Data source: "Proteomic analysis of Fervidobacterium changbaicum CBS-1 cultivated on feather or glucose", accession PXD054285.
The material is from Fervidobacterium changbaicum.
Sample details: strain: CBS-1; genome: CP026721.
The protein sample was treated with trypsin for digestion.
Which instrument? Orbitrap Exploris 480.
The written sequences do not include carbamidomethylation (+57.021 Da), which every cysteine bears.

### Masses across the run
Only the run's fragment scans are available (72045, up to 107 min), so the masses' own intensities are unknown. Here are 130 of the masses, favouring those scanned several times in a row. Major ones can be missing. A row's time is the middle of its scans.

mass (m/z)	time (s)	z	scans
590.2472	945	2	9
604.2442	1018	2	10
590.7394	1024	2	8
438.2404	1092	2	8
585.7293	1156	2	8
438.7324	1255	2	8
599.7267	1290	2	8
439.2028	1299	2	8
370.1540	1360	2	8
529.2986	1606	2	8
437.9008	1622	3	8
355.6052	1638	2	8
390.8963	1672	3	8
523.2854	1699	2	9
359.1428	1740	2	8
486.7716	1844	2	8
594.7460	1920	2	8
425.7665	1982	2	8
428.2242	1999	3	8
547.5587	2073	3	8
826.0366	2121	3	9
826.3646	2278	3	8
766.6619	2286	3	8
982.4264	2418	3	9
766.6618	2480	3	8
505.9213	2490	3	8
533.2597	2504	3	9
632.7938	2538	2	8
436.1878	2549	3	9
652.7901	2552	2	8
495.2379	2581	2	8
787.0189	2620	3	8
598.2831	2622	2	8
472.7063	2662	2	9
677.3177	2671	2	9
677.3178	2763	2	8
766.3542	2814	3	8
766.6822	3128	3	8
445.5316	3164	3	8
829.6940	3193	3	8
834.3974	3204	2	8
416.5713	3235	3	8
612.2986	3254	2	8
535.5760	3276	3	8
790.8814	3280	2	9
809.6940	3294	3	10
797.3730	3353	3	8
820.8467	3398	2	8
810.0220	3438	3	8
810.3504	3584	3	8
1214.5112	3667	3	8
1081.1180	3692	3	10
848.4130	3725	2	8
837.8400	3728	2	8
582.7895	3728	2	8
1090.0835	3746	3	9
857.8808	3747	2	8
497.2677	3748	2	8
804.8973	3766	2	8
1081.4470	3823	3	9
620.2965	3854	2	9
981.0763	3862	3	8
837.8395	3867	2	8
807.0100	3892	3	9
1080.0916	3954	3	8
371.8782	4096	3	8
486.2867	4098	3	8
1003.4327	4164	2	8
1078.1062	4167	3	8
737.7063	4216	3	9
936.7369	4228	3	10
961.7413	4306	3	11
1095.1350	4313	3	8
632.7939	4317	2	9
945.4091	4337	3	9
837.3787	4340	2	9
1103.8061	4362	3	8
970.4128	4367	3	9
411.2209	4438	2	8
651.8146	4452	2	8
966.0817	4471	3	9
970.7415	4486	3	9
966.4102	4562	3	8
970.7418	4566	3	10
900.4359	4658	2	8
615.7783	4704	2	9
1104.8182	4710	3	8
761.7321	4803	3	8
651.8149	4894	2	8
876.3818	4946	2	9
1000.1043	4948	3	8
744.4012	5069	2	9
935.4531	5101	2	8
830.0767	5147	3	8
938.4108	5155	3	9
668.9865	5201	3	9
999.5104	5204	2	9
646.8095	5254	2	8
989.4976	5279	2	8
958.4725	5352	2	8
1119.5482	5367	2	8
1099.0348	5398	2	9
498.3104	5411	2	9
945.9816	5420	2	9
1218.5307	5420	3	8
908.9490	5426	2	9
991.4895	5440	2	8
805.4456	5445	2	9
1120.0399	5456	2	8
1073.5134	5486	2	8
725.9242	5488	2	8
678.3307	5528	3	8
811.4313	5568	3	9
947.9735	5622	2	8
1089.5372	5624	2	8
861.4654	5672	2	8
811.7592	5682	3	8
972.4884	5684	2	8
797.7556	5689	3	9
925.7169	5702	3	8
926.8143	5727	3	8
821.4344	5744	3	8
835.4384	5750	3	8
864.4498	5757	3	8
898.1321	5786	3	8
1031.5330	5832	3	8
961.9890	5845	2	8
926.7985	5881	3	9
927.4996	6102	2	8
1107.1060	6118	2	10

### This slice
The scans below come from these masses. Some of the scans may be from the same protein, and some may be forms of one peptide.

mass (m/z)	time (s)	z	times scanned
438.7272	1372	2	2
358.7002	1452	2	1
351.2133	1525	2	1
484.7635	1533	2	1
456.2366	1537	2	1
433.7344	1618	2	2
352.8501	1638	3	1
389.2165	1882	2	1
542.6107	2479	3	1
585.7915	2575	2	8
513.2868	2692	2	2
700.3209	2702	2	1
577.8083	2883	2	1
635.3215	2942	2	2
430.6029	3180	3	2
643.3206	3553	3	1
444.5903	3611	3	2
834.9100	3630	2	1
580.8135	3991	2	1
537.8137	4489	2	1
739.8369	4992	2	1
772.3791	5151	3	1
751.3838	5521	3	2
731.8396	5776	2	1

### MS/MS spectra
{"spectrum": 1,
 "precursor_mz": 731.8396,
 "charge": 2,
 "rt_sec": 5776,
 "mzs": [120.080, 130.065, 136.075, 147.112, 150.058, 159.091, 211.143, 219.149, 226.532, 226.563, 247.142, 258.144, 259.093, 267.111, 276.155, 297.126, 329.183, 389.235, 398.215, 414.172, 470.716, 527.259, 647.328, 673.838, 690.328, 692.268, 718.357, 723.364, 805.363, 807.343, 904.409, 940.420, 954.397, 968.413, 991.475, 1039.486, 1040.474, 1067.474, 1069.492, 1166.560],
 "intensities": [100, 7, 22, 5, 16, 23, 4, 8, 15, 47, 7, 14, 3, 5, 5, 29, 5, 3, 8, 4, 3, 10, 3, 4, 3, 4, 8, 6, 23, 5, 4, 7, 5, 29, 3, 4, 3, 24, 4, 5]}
Best candidate: LFHEYDYVVFM - high
Labelled peaks:
- 120.080: F immonium
- 136.075: Y immonium
- 150.058: y1
- 219.149: internal VF-CO
- 247.142: internal VF
- 297.126: y2
- 398.215: b3
- 527.259: b4
- 690.328: b5
- 805.363: b6
- 940.420: a7
- 968.413: b7
- 1039.486: a8
- 1067.474: b8
- 1166.560: b9

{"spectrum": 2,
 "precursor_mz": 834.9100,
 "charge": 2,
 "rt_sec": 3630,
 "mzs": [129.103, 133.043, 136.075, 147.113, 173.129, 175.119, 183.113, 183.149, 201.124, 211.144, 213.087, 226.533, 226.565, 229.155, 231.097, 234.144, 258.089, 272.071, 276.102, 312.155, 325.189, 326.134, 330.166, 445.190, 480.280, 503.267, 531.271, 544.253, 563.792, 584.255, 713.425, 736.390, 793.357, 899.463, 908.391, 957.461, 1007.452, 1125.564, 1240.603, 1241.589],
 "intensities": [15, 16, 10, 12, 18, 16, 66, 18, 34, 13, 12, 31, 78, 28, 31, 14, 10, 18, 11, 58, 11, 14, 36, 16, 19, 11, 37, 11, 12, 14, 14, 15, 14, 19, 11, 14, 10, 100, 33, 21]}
Best candidate: VTEVDPEYGAQFVSK - high
Labelled peaks:
- 129.103: y1-H2O
- 136.075: Y immonium
- 147.113: y1
- 173.129: a2
- 183.113: b2-H2O
- 201.124: b2
- 213.087: internal DP
- 231.097: internal TE
- 234.144: y2
- 312.155: b3-H2O
- 330.166: b3
- 445.190: internal TEVD
- 480.280: y4
- 544.253: b5
- 736.390: y7
- 899.463: y8
- 1125.564: y10
- 1240.603: y11

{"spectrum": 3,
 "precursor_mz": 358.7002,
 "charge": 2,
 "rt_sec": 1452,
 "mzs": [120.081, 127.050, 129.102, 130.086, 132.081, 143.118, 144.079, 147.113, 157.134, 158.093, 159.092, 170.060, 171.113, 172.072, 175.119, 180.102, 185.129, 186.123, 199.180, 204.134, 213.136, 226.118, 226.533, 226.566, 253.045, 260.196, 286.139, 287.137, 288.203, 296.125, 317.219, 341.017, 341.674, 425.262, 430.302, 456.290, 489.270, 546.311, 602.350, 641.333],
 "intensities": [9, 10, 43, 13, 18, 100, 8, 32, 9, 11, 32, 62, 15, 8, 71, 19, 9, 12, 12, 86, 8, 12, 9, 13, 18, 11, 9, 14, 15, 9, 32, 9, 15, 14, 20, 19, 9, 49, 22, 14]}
Best candidate: NGDLLGK - high
Labelled peaks:
- 129.102: y1-H2O
- 130.086: y1-NH3
- 144.079: a2
- 147.113: y1
- 172.072: b2
- 186.123: y2-H2O
- 204.134: y2
- 286.139: internal GDL
- 317.219: y3
- 430.302: y4
- 602.350: y6

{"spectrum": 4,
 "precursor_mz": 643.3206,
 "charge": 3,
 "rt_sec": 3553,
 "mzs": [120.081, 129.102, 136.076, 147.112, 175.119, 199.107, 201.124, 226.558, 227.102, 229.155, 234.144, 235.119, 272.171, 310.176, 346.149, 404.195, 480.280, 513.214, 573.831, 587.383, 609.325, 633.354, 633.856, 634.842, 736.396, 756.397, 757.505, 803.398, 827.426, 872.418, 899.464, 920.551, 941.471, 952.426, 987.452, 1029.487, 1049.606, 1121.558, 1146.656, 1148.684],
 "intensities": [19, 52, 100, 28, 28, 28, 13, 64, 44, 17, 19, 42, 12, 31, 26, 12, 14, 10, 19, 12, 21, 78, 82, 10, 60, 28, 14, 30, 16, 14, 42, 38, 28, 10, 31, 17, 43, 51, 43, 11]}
Compared with scan 2, the neutral mass is about 259.13 Da heavier. Shared peaks include scan 2's y1, y2, y4, y7 and y8. Moved by the same mass: that scan's b5 to 803.398 (b7 here).
Best candidate: MKVTEVDPEYGAQFVSK - fairly high
Labelled peaks:
- 120.081: F immonium
- 129.102: y1-H2O
- 136.076: Y immonium
- 147.112: y1
- 234.144: y2
- 404.195: internal GAQF
- 480.280: y4
- 736.396: y7
- 803.398: b7
- 899.464: y8
- 1029.487: b9

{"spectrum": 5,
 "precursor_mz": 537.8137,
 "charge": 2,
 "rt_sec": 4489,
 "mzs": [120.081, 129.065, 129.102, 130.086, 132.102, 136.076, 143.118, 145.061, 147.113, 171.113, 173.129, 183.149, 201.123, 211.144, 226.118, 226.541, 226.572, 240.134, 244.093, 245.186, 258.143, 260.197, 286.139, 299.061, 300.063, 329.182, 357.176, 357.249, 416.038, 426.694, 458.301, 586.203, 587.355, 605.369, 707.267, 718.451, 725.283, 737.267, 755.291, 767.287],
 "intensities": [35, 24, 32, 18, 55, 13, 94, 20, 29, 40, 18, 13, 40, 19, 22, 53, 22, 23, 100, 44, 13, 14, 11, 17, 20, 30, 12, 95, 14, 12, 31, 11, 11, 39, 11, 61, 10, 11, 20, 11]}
Best candidate: AGDILFTPLK - high
Labelled peaks:
- 120.081: F immonium
- 129.065: b2
- 129.102: y1-H2O
- 130.086: y1-NH3
- 147.113: y1
- 183.149: internal PL-CO
- 211.144: internal PL
- 244.093: b3
- 260.197: y2
- 286.139: internal GDI
- 329.182: a4
- 357.176: b4
- 357.249: y3
- 458.301: y4
- 587.355: y5-H2O
- 605.369: y5
- 718.451: y6

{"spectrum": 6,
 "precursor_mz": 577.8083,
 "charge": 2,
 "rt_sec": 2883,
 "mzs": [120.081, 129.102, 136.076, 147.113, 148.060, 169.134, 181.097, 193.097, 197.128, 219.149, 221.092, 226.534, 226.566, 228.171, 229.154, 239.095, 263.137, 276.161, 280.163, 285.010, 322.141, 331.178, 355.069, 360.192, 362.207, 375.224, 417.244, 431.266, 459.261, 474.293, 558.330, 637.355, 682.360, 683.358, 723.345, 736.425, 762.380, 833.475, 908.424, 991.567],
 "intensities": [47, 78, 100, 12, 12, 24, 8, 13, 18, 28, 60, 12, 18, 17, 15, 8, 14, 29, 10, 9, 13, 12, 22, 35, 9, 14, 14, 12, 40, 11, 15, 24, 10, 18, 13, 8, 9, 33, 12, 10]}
Best candidate: YGTPVYVVKE - high
Labelled peaks:
- 136.076: Y immonium
- 148.060: y1
- 169.134: internal PV-CO
- 193.097: a2
- 197.128: internal PV
- 221.092: b2
- 228.171: internal VK
- 263.137: internal VY
- 322.141: b3
- 360.192: internal PVY
- 362.207: internal VYV
- 375.224: y3
- 417.244: y7^2
- 459.261: internal PVYV
- 474.293: y4
- 558.330: internal PVYVV
- 637.355: y5
- 736.425: y6
- 762.380: b7-H2O
- 833.475: y7

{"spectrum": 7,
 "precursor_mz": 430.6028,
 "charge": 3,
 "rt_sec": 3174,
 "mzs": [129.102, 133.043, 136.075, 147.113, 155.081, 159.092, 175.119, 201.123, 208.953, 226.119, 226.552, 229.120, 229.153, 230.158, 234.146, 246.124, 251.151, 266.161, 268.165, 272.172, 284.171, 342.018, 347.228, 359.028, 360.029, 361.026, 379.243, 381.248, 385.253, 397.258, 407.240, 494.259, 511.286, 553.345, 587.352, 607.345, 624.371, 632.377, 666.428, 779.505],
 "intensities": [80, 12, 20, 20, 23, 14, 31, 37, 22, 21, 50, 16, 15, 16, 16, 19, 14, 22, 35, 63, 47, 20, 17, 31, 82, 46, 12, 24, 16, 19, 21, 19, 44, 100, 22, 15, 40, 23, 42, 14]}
Best candidate: DKPGILIGVLHK - high
Labelled peaks:
- 129.102: y1-H2O
- 147.113: y1
- 226.119: b2-H2O
- 266.161: y2-H2O
- 268.165: internal PGI
- 284.171: y2
- 379.243: y3-H2O
- 381.248: internal PGIL
- 397.258: y3
- 407.240: internal GVLH
- 494.259: b5-NH3
- 511.286: b5
- 553.345: y5
- 607.345: b6-NH3
- 624.371: b6
- 666.428: y6
- 779.505: y7

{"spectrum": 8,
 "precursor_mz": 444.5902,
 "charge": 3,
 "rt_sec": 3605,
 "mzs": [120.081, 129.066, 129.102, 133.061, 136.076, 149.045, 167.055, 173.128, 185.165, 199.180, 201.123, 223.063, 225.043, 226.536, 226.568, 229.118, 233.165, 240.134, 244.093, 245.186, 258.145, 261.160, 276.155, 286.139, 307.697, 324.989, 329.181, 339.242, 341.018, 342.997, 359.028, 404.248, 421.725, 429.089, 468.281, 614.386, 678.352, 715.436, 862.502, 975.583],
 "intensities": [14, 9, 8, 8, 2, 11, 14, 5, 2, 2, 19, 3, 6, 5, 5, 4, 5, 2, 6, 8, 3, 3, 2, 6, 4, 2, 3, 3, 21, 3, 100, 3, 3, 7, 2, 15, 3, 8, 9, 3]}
Compared with scan 5, the neutral mass is about 257.14 Da heavier. The peaks in common include that scan's b2 and b3. Moved by the same mass: scan 5's y1 to 404.248 (y3 here), y3 to 614.386 (y5 here), y4 to 715.436 (y6 here), y5 to 862.502 (y7 here), y6 to 975.583 (y8 here).
Best candidate: AGDILFTPLKEK - high
Labelled peaks:
- 120.081: F immonium
- 129.066: b2
- 129.102: y1-H2O
- 244.093: b3
- 258.145: y2-H2O
- 276.155: y2
- 286.139: internal GDI
- 307.697: y5^2
- 404.248: y3
- 468.281: internal PLKE
- 614.386: y5
- 715.436: y6
- 862.502: y7
- 975.583: y8

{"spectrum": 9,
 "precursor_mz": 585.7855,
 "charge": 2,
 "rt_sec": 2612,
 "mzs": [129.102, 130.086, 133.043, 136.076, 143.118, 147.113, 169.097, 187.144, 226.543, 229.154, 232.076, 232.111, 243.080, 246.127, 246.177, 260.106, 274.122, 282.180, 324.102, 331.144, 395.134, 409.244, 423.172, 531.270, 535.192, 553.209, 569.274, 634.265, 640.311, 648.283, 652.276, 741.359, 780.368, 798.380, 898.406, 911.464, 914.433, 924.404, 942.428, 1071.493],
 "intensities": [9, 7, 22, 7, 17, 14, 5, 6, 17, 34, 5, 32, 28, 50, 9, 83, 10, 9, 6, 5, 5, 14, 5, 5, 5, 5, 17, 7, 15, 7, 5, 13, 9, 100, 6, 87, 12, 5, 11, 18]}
Best candidate: VCLGTACYVK - high
Labelled peaks:
- 129.102: y1-H2O
- 130.086: y1-NH3
- 133.043: C(cam) immonium
- 136.076: Y immonium
- 147.113: y1
- 229.154: y2-NH3
- 232.076: internal AC
- 232.111: a2
- 246.127: internal CL-CO
- 260.106: b2
- 274.122: internal CL
- 324.102: internal CY
- 331.144: internal CLG
- 395.134: internal ACY
- 409.244: y3
- 569.274: y4
- 640.311: y5
- 741.359: y6
- 780.368: y7-H2O
- 798.380: y7
- 911.464: y8
- 1071.493: y9

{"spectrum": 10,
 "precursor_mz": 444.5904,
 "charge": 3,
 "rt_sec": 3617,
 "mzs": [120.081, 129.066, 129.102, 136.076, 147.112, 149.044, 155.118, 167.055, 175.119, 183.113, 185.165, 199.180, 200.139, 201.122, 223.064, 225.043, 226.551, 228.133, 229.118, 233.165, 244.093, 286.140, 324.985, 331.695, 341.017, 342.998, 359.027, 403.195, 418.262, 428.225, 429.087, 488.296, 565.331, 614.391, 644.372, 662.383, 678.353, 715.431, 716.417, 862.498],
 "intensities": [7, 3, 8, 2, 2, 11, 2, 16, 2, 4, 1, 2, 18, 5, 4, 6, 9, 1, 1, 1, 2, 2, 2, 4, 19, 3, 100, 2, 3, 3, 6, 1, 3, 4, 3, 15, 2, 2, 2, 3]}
Same precursor as scan 8 and at about the same time. Shared peaks include scan 8's b2, b3, y5, y6 and y7.
Best candidate: AGDILFTPLKEK - fairly high
Labelled peaks:
- 120.081: F immonium
- 129.066: b2
- 129.102: y1-H2O
- 147.112: y1
- 244.093: b3
- 488.296: y8^2
- 614.391: y5
- 715.431: y6
- 862.498: y7

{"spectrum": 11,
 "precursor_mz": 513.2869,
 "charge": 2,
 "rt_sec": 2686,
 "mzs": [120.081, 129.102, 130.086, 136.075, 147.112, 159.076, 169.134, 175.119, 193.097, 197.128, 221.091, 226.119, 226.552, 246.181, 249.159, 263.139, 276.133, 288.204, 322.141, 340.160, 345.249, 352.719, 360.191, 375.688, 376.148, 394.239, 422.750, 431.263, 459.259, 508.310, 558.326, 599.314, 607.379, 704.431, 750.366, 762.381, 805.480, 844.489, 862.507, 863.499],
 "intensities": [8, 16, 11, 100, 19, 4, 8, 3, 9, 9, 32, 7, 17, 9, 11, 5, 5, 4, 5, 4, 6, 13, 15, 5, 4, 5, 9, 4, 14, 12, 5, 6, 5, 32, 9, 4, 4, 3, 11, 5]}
Against scan 6, the neutral mass is about 129.04 Da lighter. Recurring here: that scan's b2 and b3. Moved by the same mass: scan 6's y3 to 246.181 (y2 here), y4 to 345.249 (y3 here), y5 to 508.310 (y4 here), y6 to 607.379 (y5 here), y7 to 704.431 (y6 here).
Best candidate: YGTPVYVVK - high
Labelled peaks:
- 129.102: y1-H2O
- 130.086: y1-NH3
- 136.075: Y immonium
- 147.112: y1
- 159.076: internal GT
- 169.134: internal PV-CO
- 193.097: a2
- 197.128: internal PV
- 221.091: b2
- 246.181: y2
- 263.139: internal VY
- 322.141: b3
- 345.249: y3
- 352.719: y6^2
- 360.191: internal PVY
- 394.239: y7-H2O^2
- 422.750: y8-H2O^2
- 459.259: internal PVYV
- 508.310: y4
- 558.326: internal PVYVV
- 607.379: y5
- 704.431: y6
- 762.381: b7-H2O
- 805.480: y7
- 844.489: y8-H2O
- 862.507: y8

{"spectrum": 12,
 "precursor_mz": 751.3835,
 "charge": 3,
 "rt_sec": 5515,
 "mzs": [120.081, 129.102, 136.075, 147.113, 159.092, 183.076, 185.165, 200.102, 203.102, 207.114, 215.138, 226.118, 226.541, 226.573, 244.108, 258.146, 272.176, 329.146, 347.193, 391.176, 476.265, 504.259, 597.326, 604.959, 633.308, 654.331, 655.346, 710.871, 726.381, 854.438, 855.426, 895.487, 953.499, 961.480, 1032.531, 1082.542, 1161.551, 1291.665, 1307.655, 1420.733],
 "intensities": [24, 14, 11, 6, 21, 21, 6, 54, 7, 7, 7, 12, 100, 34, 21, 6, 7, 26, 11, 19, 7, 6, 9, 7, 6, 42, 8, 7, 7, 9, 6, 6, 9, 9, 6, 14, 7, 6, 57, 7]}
Best candidate: AQELFGWLPQEVQEHIAEK - high
Labelled peaks:
- 120.081: F immonium
- 129.102: y1-H2O
- 147.113: y1
- 159.092: W immonium
- 183.076: b2-NH3
- 200.102: b2
- 226.118: internal PQ
- 244.108: internal GW
- 258.146: y2-H2O
- 329.146: b3
- 347.193: y3
- 391.176: internal FGW
- 504.259: internal LFGW
- 597.326: y5
- 654.331: y11^2
- 710.871: y12^2
- 726.381: y6
- 854.438: y7
- 953.499: y8
- 1082.542: y9
- 1307.655: y11
- 1420.733: y12

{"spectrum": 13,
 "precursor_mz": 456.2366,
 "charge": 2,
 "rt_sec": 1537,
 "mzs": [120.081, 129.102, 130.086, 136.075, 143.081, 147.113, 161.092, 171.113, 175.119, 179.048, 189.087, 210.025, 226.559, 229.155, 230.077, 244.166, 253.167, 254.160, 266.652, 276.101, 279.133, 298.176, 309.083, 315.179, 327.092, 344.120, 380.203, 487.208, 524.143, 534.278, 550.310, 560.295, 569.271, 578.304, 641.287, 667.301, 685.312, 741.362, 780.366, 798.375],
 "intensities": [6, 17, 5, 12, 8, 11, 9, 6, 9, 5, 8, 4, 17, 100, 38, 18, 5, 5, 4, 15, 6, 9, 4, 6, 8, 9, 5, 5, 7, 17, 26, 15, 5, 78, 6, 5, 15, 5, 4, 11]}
Against scan 9, the neutral mass is about 259.10 Da lighter. Shared peaks include scan 9's y1, y4, y6 and y7.
Best candidate: LGTACYVK - high
Labelled peaks:
- 129.102: y1-H2O
- 130.086: y1-NH3
- 136.075: Y immonium
- 147.113: y1
- 171.113: b2
- 229.155: y2-NH3
- 244.166: a3
- 569.271: y4
- 741.362: y6
- 780.366: y7-H2O
- 798.375: y7

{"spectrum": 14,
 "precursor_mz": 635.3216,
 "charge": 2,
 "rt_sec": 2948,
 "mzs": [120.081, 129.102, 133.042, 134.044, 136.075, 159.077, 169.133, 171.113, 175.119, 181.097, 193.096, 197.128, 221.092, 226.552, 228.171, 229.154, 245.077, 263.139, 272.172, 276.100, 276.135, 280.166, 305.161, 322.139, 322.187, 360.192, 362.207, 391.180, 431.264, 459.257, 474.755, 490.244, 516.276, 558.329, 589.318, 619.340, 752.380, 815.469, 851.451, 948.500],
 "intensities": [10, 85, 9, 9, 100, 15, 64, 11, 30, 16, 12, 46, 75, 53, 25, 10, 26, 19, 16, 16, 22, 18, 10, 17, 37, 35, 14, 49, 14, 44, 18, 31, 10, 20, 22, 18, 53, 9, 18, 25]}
Compared with scan 6, this peptide measures about 115.03 Da heavier. The peaks in common include that scan's b2 and b3. Shifted by that mass: scan 6's y3 to 490.244 (y4 here), y4 to 589.318 (y5 here), y5 to 752.380 (y6 here), y6 to 851.451 (y7 here), y7 to 948.500 (y8 here).
Best candidate: YGTPVYVVKED - high
Labelled peaks:
- 134.044: y1
- 136.075: Y immonium
- 159.077: internal GT
- 169.133: internal PV-CO
- 193.096: a2
- 197.128: internal PV
- 221.092: b2
- 228.171: internal VK
- 245.077: y2-H2O
- 263.139: internal VY
- 322.139: b3
- 360.192: internal PVY
- 362.207: internal VYV
- 391.180: y3
- 459.257: internal PVYV
- 474.755: y8^2
- 490.244: y4
- 516.276: y9-H2O^2
- 558.329: internal PVYVV
- 589.318: y5
- 752.380: y6
- 851.451: y7
- 948.500: y8

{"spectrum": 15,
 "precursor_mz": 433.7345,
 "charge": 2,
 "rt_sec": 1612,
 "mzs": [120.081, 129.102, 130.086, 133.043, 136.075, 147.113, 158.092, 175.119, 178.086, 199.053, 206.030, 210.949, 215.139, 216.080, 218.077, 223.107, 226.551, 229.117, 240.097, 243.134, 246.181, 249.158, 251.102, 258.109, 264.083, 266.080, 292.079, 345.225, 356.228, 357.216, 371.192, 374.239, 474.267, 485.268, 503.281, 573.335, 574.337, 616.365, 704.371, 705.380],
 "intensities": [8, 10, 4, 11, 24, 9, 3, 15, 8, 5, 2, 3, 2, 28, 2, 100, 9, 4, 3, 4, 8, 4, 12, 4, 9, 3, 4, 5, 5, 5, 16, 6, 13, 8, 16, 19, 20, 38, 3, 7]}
Best candidate: SYIEQVK - high
Labelled peaks:
- 129.102: y1-H2O
- 130.086: y1-NH3
- 136.075: Y immonium
- 147.113: y1
- 215.139: internal IE-CO
- 223.107: a2
- 240.097: internal EQ-H2O
- 243.134: internal IE
- 246.181: y2
- 251.102: b2
- 258.109: internal EQ
- 356.228: y3-H2O
- 357.216: y3-NH3
- 371.192: internal IEQ
- 374.239: y3
- 485.268: y4-H2O
- 503.281: y4
- 616.365: y5

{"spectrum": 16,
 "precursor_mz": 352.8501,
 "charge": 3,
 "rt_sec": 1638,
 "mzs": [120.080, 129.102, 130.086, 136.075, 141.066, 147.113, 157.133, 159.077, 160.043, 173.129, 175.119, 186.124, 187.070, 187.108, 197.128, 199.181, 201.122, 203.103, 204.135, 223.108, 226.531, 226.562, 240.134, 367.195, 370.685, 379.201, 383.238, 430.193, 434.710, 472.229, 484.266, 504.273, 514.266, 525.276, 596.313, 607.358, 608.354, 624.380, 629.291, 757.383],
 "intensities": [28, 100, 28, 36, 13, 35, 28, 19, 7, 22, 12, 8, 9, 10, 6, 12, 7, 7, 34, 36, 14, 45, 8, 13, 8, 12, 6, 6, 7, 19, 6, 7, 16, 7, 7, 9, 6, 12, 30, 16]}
Best candidate: IGEKDFYGK - high
Labelled peaks:
- 120.080: F immonium
- 129.102: y1-H2O
- 130.086: y1-NH3
- 136.075: Y immonium
- 147.113: y1
- 159.077: internal GE-CO
- 186.124: y2-H2O
- 187.070: internal GE
- 187.108: y2-NH3
- 204.135: y2
- 367.195: y3
- 370.685: y6-NH3^2
- 379.201: y6^2
- 430.193: internal GEKD
- 434.710: y7-H2O^2
- 472.229: y8^2
- 514.266: y4
- 629.291: y5
- 757.383: y6

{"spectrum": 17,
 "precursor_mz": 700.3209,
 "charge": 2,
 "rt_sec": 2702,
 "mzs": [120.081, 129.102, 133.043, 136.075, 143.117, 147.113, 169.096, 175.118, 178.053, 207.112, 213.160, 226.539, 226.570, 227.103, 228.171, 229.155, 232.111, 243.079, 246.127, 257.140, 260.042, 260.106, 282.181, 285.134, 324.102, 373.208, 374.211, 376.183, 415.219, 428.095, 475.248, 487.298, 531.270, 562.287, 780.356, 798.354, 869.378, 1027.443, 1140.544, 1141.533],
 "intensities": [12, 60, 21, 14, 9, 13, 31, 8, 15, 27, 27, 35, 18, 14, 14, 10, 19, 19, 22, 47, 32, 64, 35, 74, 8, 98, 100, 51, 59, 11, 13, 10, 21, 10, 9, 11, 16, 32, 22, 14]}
Relative to scan 9, the neutral mass is about 229.07 Da heavier. The peaks in common include scan 9's b2. Shifted by that mass: that scan's y1 to 376.183 (y4 here), y4 to 798.354 (y7 here), y5 to 869.378 (y8 here), y7 to 1027.443 (y10 here), y8 to 1140.544 (y11 here).
Best candidate: VCLGTACYVKGGD - high
Labelled peaks:
- 133.043: C(cam) immonium
- 136.075: Y immonium
- 232.111: a2
- 260.106: b2
- 376.183: y4
- 475.248: y5
- 531.270: b5
- 798.354: y7
- 869.378: y8
- 1027.443: y10
- 1140.544: y11

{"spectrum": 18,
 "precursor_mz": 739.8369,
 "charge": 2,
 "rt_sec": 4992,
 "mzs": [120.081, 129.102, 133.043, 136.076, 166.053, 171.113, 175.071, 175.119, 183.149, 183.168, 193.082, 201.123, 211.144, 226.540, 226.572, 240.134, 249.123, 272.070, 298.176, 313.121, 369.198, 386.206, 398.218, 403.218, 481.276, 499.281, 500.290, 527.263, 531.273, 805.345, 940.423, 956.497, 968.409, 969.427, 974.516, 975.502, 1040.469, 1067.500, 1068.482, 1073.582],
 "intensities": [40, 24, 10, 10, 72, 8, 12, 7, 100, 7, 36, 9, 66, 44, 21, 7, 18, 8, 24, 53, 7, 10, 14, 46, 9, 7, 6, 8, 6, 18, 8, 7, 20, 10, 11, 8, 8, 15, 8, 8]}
Against scan 1, the neutral mass is about 15.99 Da heavier. The peaks in common include that scan's b3, b4, b6 and b7. Moved by the same mass: that scan's y1 to 166.053, y2 to 313.121.
Best candidate: LFHEYDYVVFM[+15.9949] - high
Labelled peaks:
- 120.081: F immonium
- 136.076: Y immonium
- 166.053: y1
- 249.123: y2-CH4SO
- 313.121: y2
- 398.218: b3
- 527.263: b4
- 805.345: b6
- 940.423: a7
- 968.409: b7
- 1067.500: b8

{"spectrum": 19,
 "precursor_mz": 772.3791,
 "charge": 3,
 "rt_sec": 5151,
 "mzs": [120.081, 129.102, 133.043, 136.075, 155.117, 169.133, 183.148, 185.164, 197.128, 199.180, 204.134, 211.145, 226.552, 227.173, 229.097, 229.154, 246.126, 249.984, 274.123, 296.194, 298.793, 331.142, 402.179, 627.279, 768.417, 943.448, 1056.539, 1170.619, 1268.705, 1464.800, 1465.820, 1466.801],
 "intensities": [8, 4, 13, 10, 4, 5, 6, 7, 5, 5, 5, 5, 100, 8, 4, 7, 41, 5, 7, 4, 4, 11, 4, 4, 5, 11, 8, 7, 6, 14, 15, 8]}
Best candidate: CLGACSMAPVVLIGEKDFYGK - fairly high
Labelled peaks:
- 120.081: F immonium
- 129.102: y1-H2O
- 133.043: a1
- 136.075: Y immonium
- 169.133: internal PV-CO
- 197.128: internal PV
- 199.180: internal LI-CO
- 204.134: y2
- 227.173: internal LI
- 246.126: a2
- 274.123: b2
- 296.194: internal PVV
- 331.142: b3
- 402.179: b4
- 768.417: y14^2
- 943.448: y8
- 1056.539: y9
- 1268.705: y11
- 1464.800: y13

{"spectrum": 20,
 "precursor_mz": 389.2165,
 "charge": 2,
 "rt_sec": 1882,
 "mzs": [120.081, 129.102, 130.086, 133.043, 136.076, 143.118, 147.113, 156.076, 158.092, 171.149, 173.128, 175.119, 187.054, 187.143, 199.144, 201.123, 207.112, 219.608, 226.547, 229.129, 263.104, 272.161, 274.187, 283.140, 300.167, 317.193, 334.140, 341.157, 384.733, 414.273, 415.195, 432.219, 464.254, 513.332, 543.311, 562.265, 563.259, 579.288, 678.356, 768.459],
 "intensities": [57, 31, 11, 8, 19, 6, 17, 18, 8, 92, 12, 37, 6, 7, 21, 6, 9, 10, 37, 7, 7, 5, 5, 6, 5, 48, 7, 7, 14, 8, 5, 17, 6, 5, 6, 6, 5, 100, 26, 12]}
Best candidate: VVFDAAR - fairly high
Labelled peaks:
- 120.081: F immonium
- 158.092: y1-NH3
- 171.149: a2
- 175.119: y1
- 199.144: b2
- 229.129: y2-NH3
- 263.104: internal FD
- 300.167: y3-NH3
- 317.193: y3
- 334.140: internal FDA
- 415.195: y4-NH3
- 432.219: y4
- 562.265: y5-NH3
- 579.288: y5
- 678.356: y6

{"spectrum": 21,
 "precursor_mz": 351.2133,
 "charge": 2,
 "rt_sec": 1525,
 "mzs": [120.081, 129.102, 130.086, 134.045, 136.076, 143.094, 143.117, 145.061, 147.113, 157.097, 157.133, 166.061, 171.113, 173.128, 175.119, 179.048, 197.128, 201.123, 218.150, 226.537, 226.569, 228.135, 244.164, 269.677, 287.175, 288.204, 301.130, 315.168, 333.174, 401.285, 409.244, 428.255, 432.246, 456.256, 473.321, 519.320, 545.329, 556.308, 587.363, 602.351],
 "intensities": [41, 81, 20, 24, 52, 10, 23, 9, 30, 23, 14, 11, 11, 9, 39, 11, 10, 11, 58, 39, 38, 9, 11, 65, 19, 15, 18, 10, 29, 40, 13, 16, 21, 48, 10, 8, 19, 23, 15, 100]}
Best candidate: VGLVDAK - high
Labelled peaks:
- 129.102: a2
- 130.086: y1-NH3
- 147.113: y1
- 157.097: b2
- 201.123: y2-NH3
- 218.150: y2
- 315.168: y3-H2O
- 333.174: y3
- 432.246: y4
- 545.329: y5
- 602.351: y6

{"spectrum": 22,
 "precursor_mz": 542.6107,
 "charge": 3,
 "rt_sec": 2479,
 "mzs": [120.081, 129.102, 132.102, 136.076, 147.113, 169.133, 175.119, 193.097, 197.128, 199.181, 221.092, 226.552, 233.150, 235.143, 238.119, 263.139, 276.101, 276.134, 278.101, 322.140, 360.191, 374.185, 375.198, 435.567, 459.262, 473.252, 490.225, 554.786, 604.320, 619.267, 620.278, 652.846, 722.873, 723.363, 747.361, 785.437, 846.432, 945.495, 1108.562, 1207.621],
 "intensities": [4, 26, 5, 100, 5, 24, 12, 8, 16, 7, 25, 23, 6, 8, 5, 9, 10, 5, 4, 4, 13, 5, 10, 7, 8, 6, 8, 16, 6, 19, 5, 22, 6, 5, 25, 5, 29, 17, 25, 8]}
Against scan 14, this peptide measures about 356.18 Da heavier. Shared peaks include scan 14's b2 and b3. Shifted by that mass: that scan's y1 to 490.225 (y4 here), y3 to 747.361 (y6 here), y4 to 846.432 (y7 here), y5 to 945.495 (y8 here), y6 to 1108.562 (y9 here).
Best candidate: YGTPVYVVKEDAER - high
Labelled peaks:
- 136.076: Y immonium
- 169.133: internal PV-CO
- 175.119: y1
- 193.097: a2
- 197.128: internal PV
- 221.092: b2
- 235.143: internal VY-CO
- 263.139: internal VY
- 322.140: b3
- 360.191: internal PVY
- 374.185: y6^2
- 375.198: y3
- 435.567: y11^3
- 459.262: internal PVYV
- 473.252: y8^2
- 490.225: y4
- 554.786: y9^2
- 604.320: y10^2
- 619.267: y5
- 652.846: y11^2
- 722.873: y13-H2O^2
- 723.363: y13-NH3^2
- 747.361: y6
- 846.432: y7
- 945.495: y8
- 1108.562: y9
- 1207.621: y10

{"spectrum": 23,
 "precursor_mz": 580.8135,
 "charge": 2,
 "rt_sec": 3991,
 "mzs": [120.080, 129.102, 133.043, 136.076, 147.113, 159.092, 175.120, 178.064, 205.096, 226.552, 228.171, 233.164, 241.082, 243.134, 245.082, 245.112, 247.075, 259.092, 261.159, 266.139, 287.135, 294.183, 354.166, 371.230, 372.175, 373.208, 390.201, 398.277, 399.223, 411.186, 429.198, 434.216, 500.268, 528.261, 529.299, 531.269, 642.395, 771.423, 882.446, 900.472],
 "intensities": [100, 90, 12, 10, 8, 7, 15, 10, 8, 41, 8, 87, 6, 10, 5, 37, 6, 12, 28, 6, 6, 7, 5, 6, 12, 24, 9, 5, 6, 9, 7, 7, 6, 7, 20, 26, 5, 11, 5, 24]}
Best candidate: FLEELGVKPE - high
Labelled peaks:
- 120.080: F immonium
- 228.171: internal VK
- 233.164: a2
- 241.082: internal EE-H2O
- 243.134: internal LE
- 245.112: y2
- 259.092: internal EE
- 261.159: b2
- 354.166: internal LEE-H2O
- 372.175: internal LEE
- 373.208: y3
- 390.201: b3
- 398.277: internal LGVK
- 399.223: internal ELGV
- 429.198: internal EELG
- 529.299: y5
- 771.423: y7
- 900.472: y8

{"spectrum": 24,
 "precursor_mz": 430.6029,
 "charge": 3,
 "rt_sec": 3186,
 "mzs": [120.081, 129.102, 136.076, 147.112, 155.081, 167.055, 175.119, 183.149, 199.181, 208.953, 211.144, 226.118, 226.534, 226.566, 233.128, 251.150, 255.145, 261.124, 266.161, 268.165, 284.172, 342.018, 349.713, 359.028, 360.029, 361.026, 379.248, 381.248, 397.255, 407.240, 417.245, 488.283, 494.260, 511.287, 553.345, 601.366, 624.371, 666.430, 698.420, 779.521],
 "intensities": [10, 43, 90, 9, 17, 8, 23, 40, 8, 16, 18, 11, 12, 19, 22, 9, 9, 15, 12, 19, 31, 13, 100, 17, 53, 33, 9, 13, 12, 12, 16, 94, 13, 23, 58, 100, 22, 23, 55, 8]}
The same precursor as scan 7 and at about the same time. The peaks in common include that scan's b5, b6, y1, y2, y3, y5, y6 and y7.
Best candidate: DKPGILIGVLHK - high
Labelled peaks:
- 129.102: y1-H2O
- 147.112: y1
- 226.118: b2-H2O
- 266.161: y2-H2O
- 284.172: y2
- 379.248: y3-H2O
- 397.255: y3
- 494.260: b5-NH3
- 511.287: b5
- 553.345: y5
- 624.371: b6
- 666.430: y6
- 779.521: y7

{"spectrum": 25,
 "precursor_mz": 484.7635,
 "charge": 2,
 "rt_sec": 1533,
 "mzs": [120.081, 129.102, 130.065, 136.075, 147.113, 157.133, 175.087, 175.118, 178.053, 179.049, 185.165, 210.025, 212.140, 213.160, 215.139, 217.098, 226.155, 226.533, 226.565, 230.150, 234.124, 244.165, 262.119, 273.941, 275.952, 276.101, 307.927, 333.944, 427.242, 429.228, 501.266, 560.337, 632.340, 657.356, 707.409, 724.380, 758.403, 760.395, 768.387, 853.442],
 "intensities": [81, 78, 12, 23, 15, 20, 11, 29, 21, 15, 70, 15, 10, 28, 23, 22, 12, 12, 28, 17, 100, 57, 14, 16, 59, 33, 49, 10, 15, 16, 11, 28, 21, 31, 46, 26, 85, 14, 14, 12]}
Best candidate: NFFSTKPK - high
Labelled peaks:
- 120.081: F immonium
- 129.102: y1-H2O
- 147.113: y1
- 226.155: y2-H2O
- 234.124: a2
- 244.165: y2
- 262.119: b2
- 560.337: y5
- 707.409: y6

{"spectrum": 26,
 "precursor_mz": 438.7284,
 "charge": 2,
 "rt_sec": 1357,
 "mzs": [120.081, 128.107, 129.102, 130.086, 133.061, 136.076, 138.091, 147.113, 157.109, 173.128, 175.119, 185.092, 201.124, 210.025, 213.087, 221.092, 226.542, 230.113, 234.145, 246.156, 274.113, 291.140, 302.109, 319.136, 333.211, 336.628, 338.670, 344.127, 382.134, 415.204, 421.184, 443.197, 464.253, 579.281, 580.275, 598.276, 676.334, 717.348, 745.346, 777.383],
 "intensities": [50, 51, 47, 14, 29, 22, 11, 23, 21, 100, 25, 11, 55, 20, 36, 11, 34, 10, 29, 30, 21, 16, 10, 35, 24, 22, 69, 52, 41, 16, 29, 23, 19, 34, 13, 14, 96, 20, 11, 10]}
Best candidate: VTPDMVSK - high
Labelled peaks:
- 129.102: y1-H2O
- 130.086: y1-NH3
- 147.113: y1
- 173.128: a2
- 201.124: b2
- 234.145: y2
- 333.211: y3
- 338.670: y6^2
- 344.127: internal PDM
- 443.197: internal PDMV
- 464.253: y4
- 579.281: y5
- 676.334: y6
- 777.383: y7

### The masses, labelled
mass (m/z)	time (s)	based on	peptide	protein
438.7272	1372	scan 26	VTPDMVSK	NAD(P)H-dependent oxidoreductase subunit E (A0ABX5QRU8)
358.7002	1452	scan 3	NGDLLGK	ROK family protein (A0ABX5QQ20)
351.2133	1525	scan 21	VGLVDAK	ROK family protein (A0ABX5QQ20)
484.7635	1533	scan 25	NFFSTKPK	NAD(P)H-dependent oxidoreductase subunit E (A0ABX5QRU8)
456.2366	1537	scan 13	LGTACYVK	NAD(P)H-dependent oxidoreductase subunit E (A0ABX5QRU8)
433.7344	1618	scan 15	SYIEQVK	NAD(P)H-dependent oxidoreductase subunit E (A0ABX5QRU8)
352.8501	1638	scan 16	IGEKDFYGK	NAD(P)H-dependent oxidoreductase subunit E (A0ABX5QRU8)
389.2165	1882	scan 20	VVFDAAR	ROK family protein (A0ABX5QQ20)
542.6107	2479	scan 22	YGTPVYVVKEDAER	Intracellular sulfur oxidation protein (A0ABX5QQL2)
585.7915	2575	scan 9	VCLGTACYVK	NAD(P)H-dependent oxidoreductase subunit E (A0ABX5QRU8)
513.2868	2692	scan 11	YGTPVYVVK	Intracellular sulfur oxidation protein (A0ABX5QQL2)
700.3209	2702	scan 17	VCLGTACYVKGGD	NAD(P)H-dependent oxidoreductase subunit E (A0ABX5QRU8)
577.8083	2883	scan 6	YGTPVYVVKE	Intracellular sulfur oxidation protein (A0ABX5QQL2)
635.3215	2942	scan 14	YGTPVYVVKED	Intracellular sulfur oxidation protein (A0ABX5QQL2)
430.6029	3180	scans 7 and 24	DKPGILIGVLHK	NAD(P)H-dependent oxidoreductase subunit E (A0ABX5QRU8)
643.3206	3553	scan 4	MKVTEVDPEYGAQFVSK	Intracellular sulfur oxidation protein (A0ABX5QQL2)
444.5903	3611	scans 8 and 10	AGDILFTPLKEK	ROK family protein (A0ABX5QQ20)
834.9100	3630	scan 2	VTEVDPEYGAQFVSK	Intracellular sulfur oxidation protein (A0ABX5QQL2)
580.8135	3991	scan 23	FLEELGVKPE	NAD(P)H-dependent oxidoreductase subunit E (A0ABX5QRU8)
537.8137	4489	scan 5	AGDILFTPLK	ROK family protein (A0ABX5QQ20)
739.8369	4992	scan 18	LFHEYDYVVFM[+15.9949]	Intracellular sulfur oxidation protein (A0ABX5QQL2)
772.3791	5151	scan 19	CLGACSMAPVVLIGEKDFYGK	NAD(P)H-dependent oxidoreductase subunit E (A0ABX5QRU8)
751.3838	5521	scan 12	AQELFGWLPQEVQEHIAEK	NAD(P)H-dependent oxidoreductase subunit E (A0ABX5QRU8)
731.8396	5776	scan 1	LFHEYDYVVFM	Intracellular sulfur oxidation protein (A0ABX5QQL2)

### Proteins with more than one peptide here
- Scans 1, 2, 4, 6, 11, 14, 18 and 22: 7 peptides of Intracellular sulfur oxidation protein (CBS1_01895, A0ABX5QQL2). These scans cover residues 72-102 and 108-118 of its 118 residues.
- Scans 3, 5, 8, 10, 20 and 21: 5 peptides of ROK family protein (CBS1_01130, A0ABX5QQ20). These scans cover residues 15-21, 213-226 and 261-272 of its 311 residues.
- Scans 7, 9, 12, 13, 15, 16, 17, 19, 23, 24, 25 and 26: 11 peptides of NAD(P)H-dependent oxidoreductase subunit E (CBS1_03045, A0ABX5QRU8). These scans cover residues 16-53, 69-76, 83-95, 101-110 and 125-153 of its 164 residues.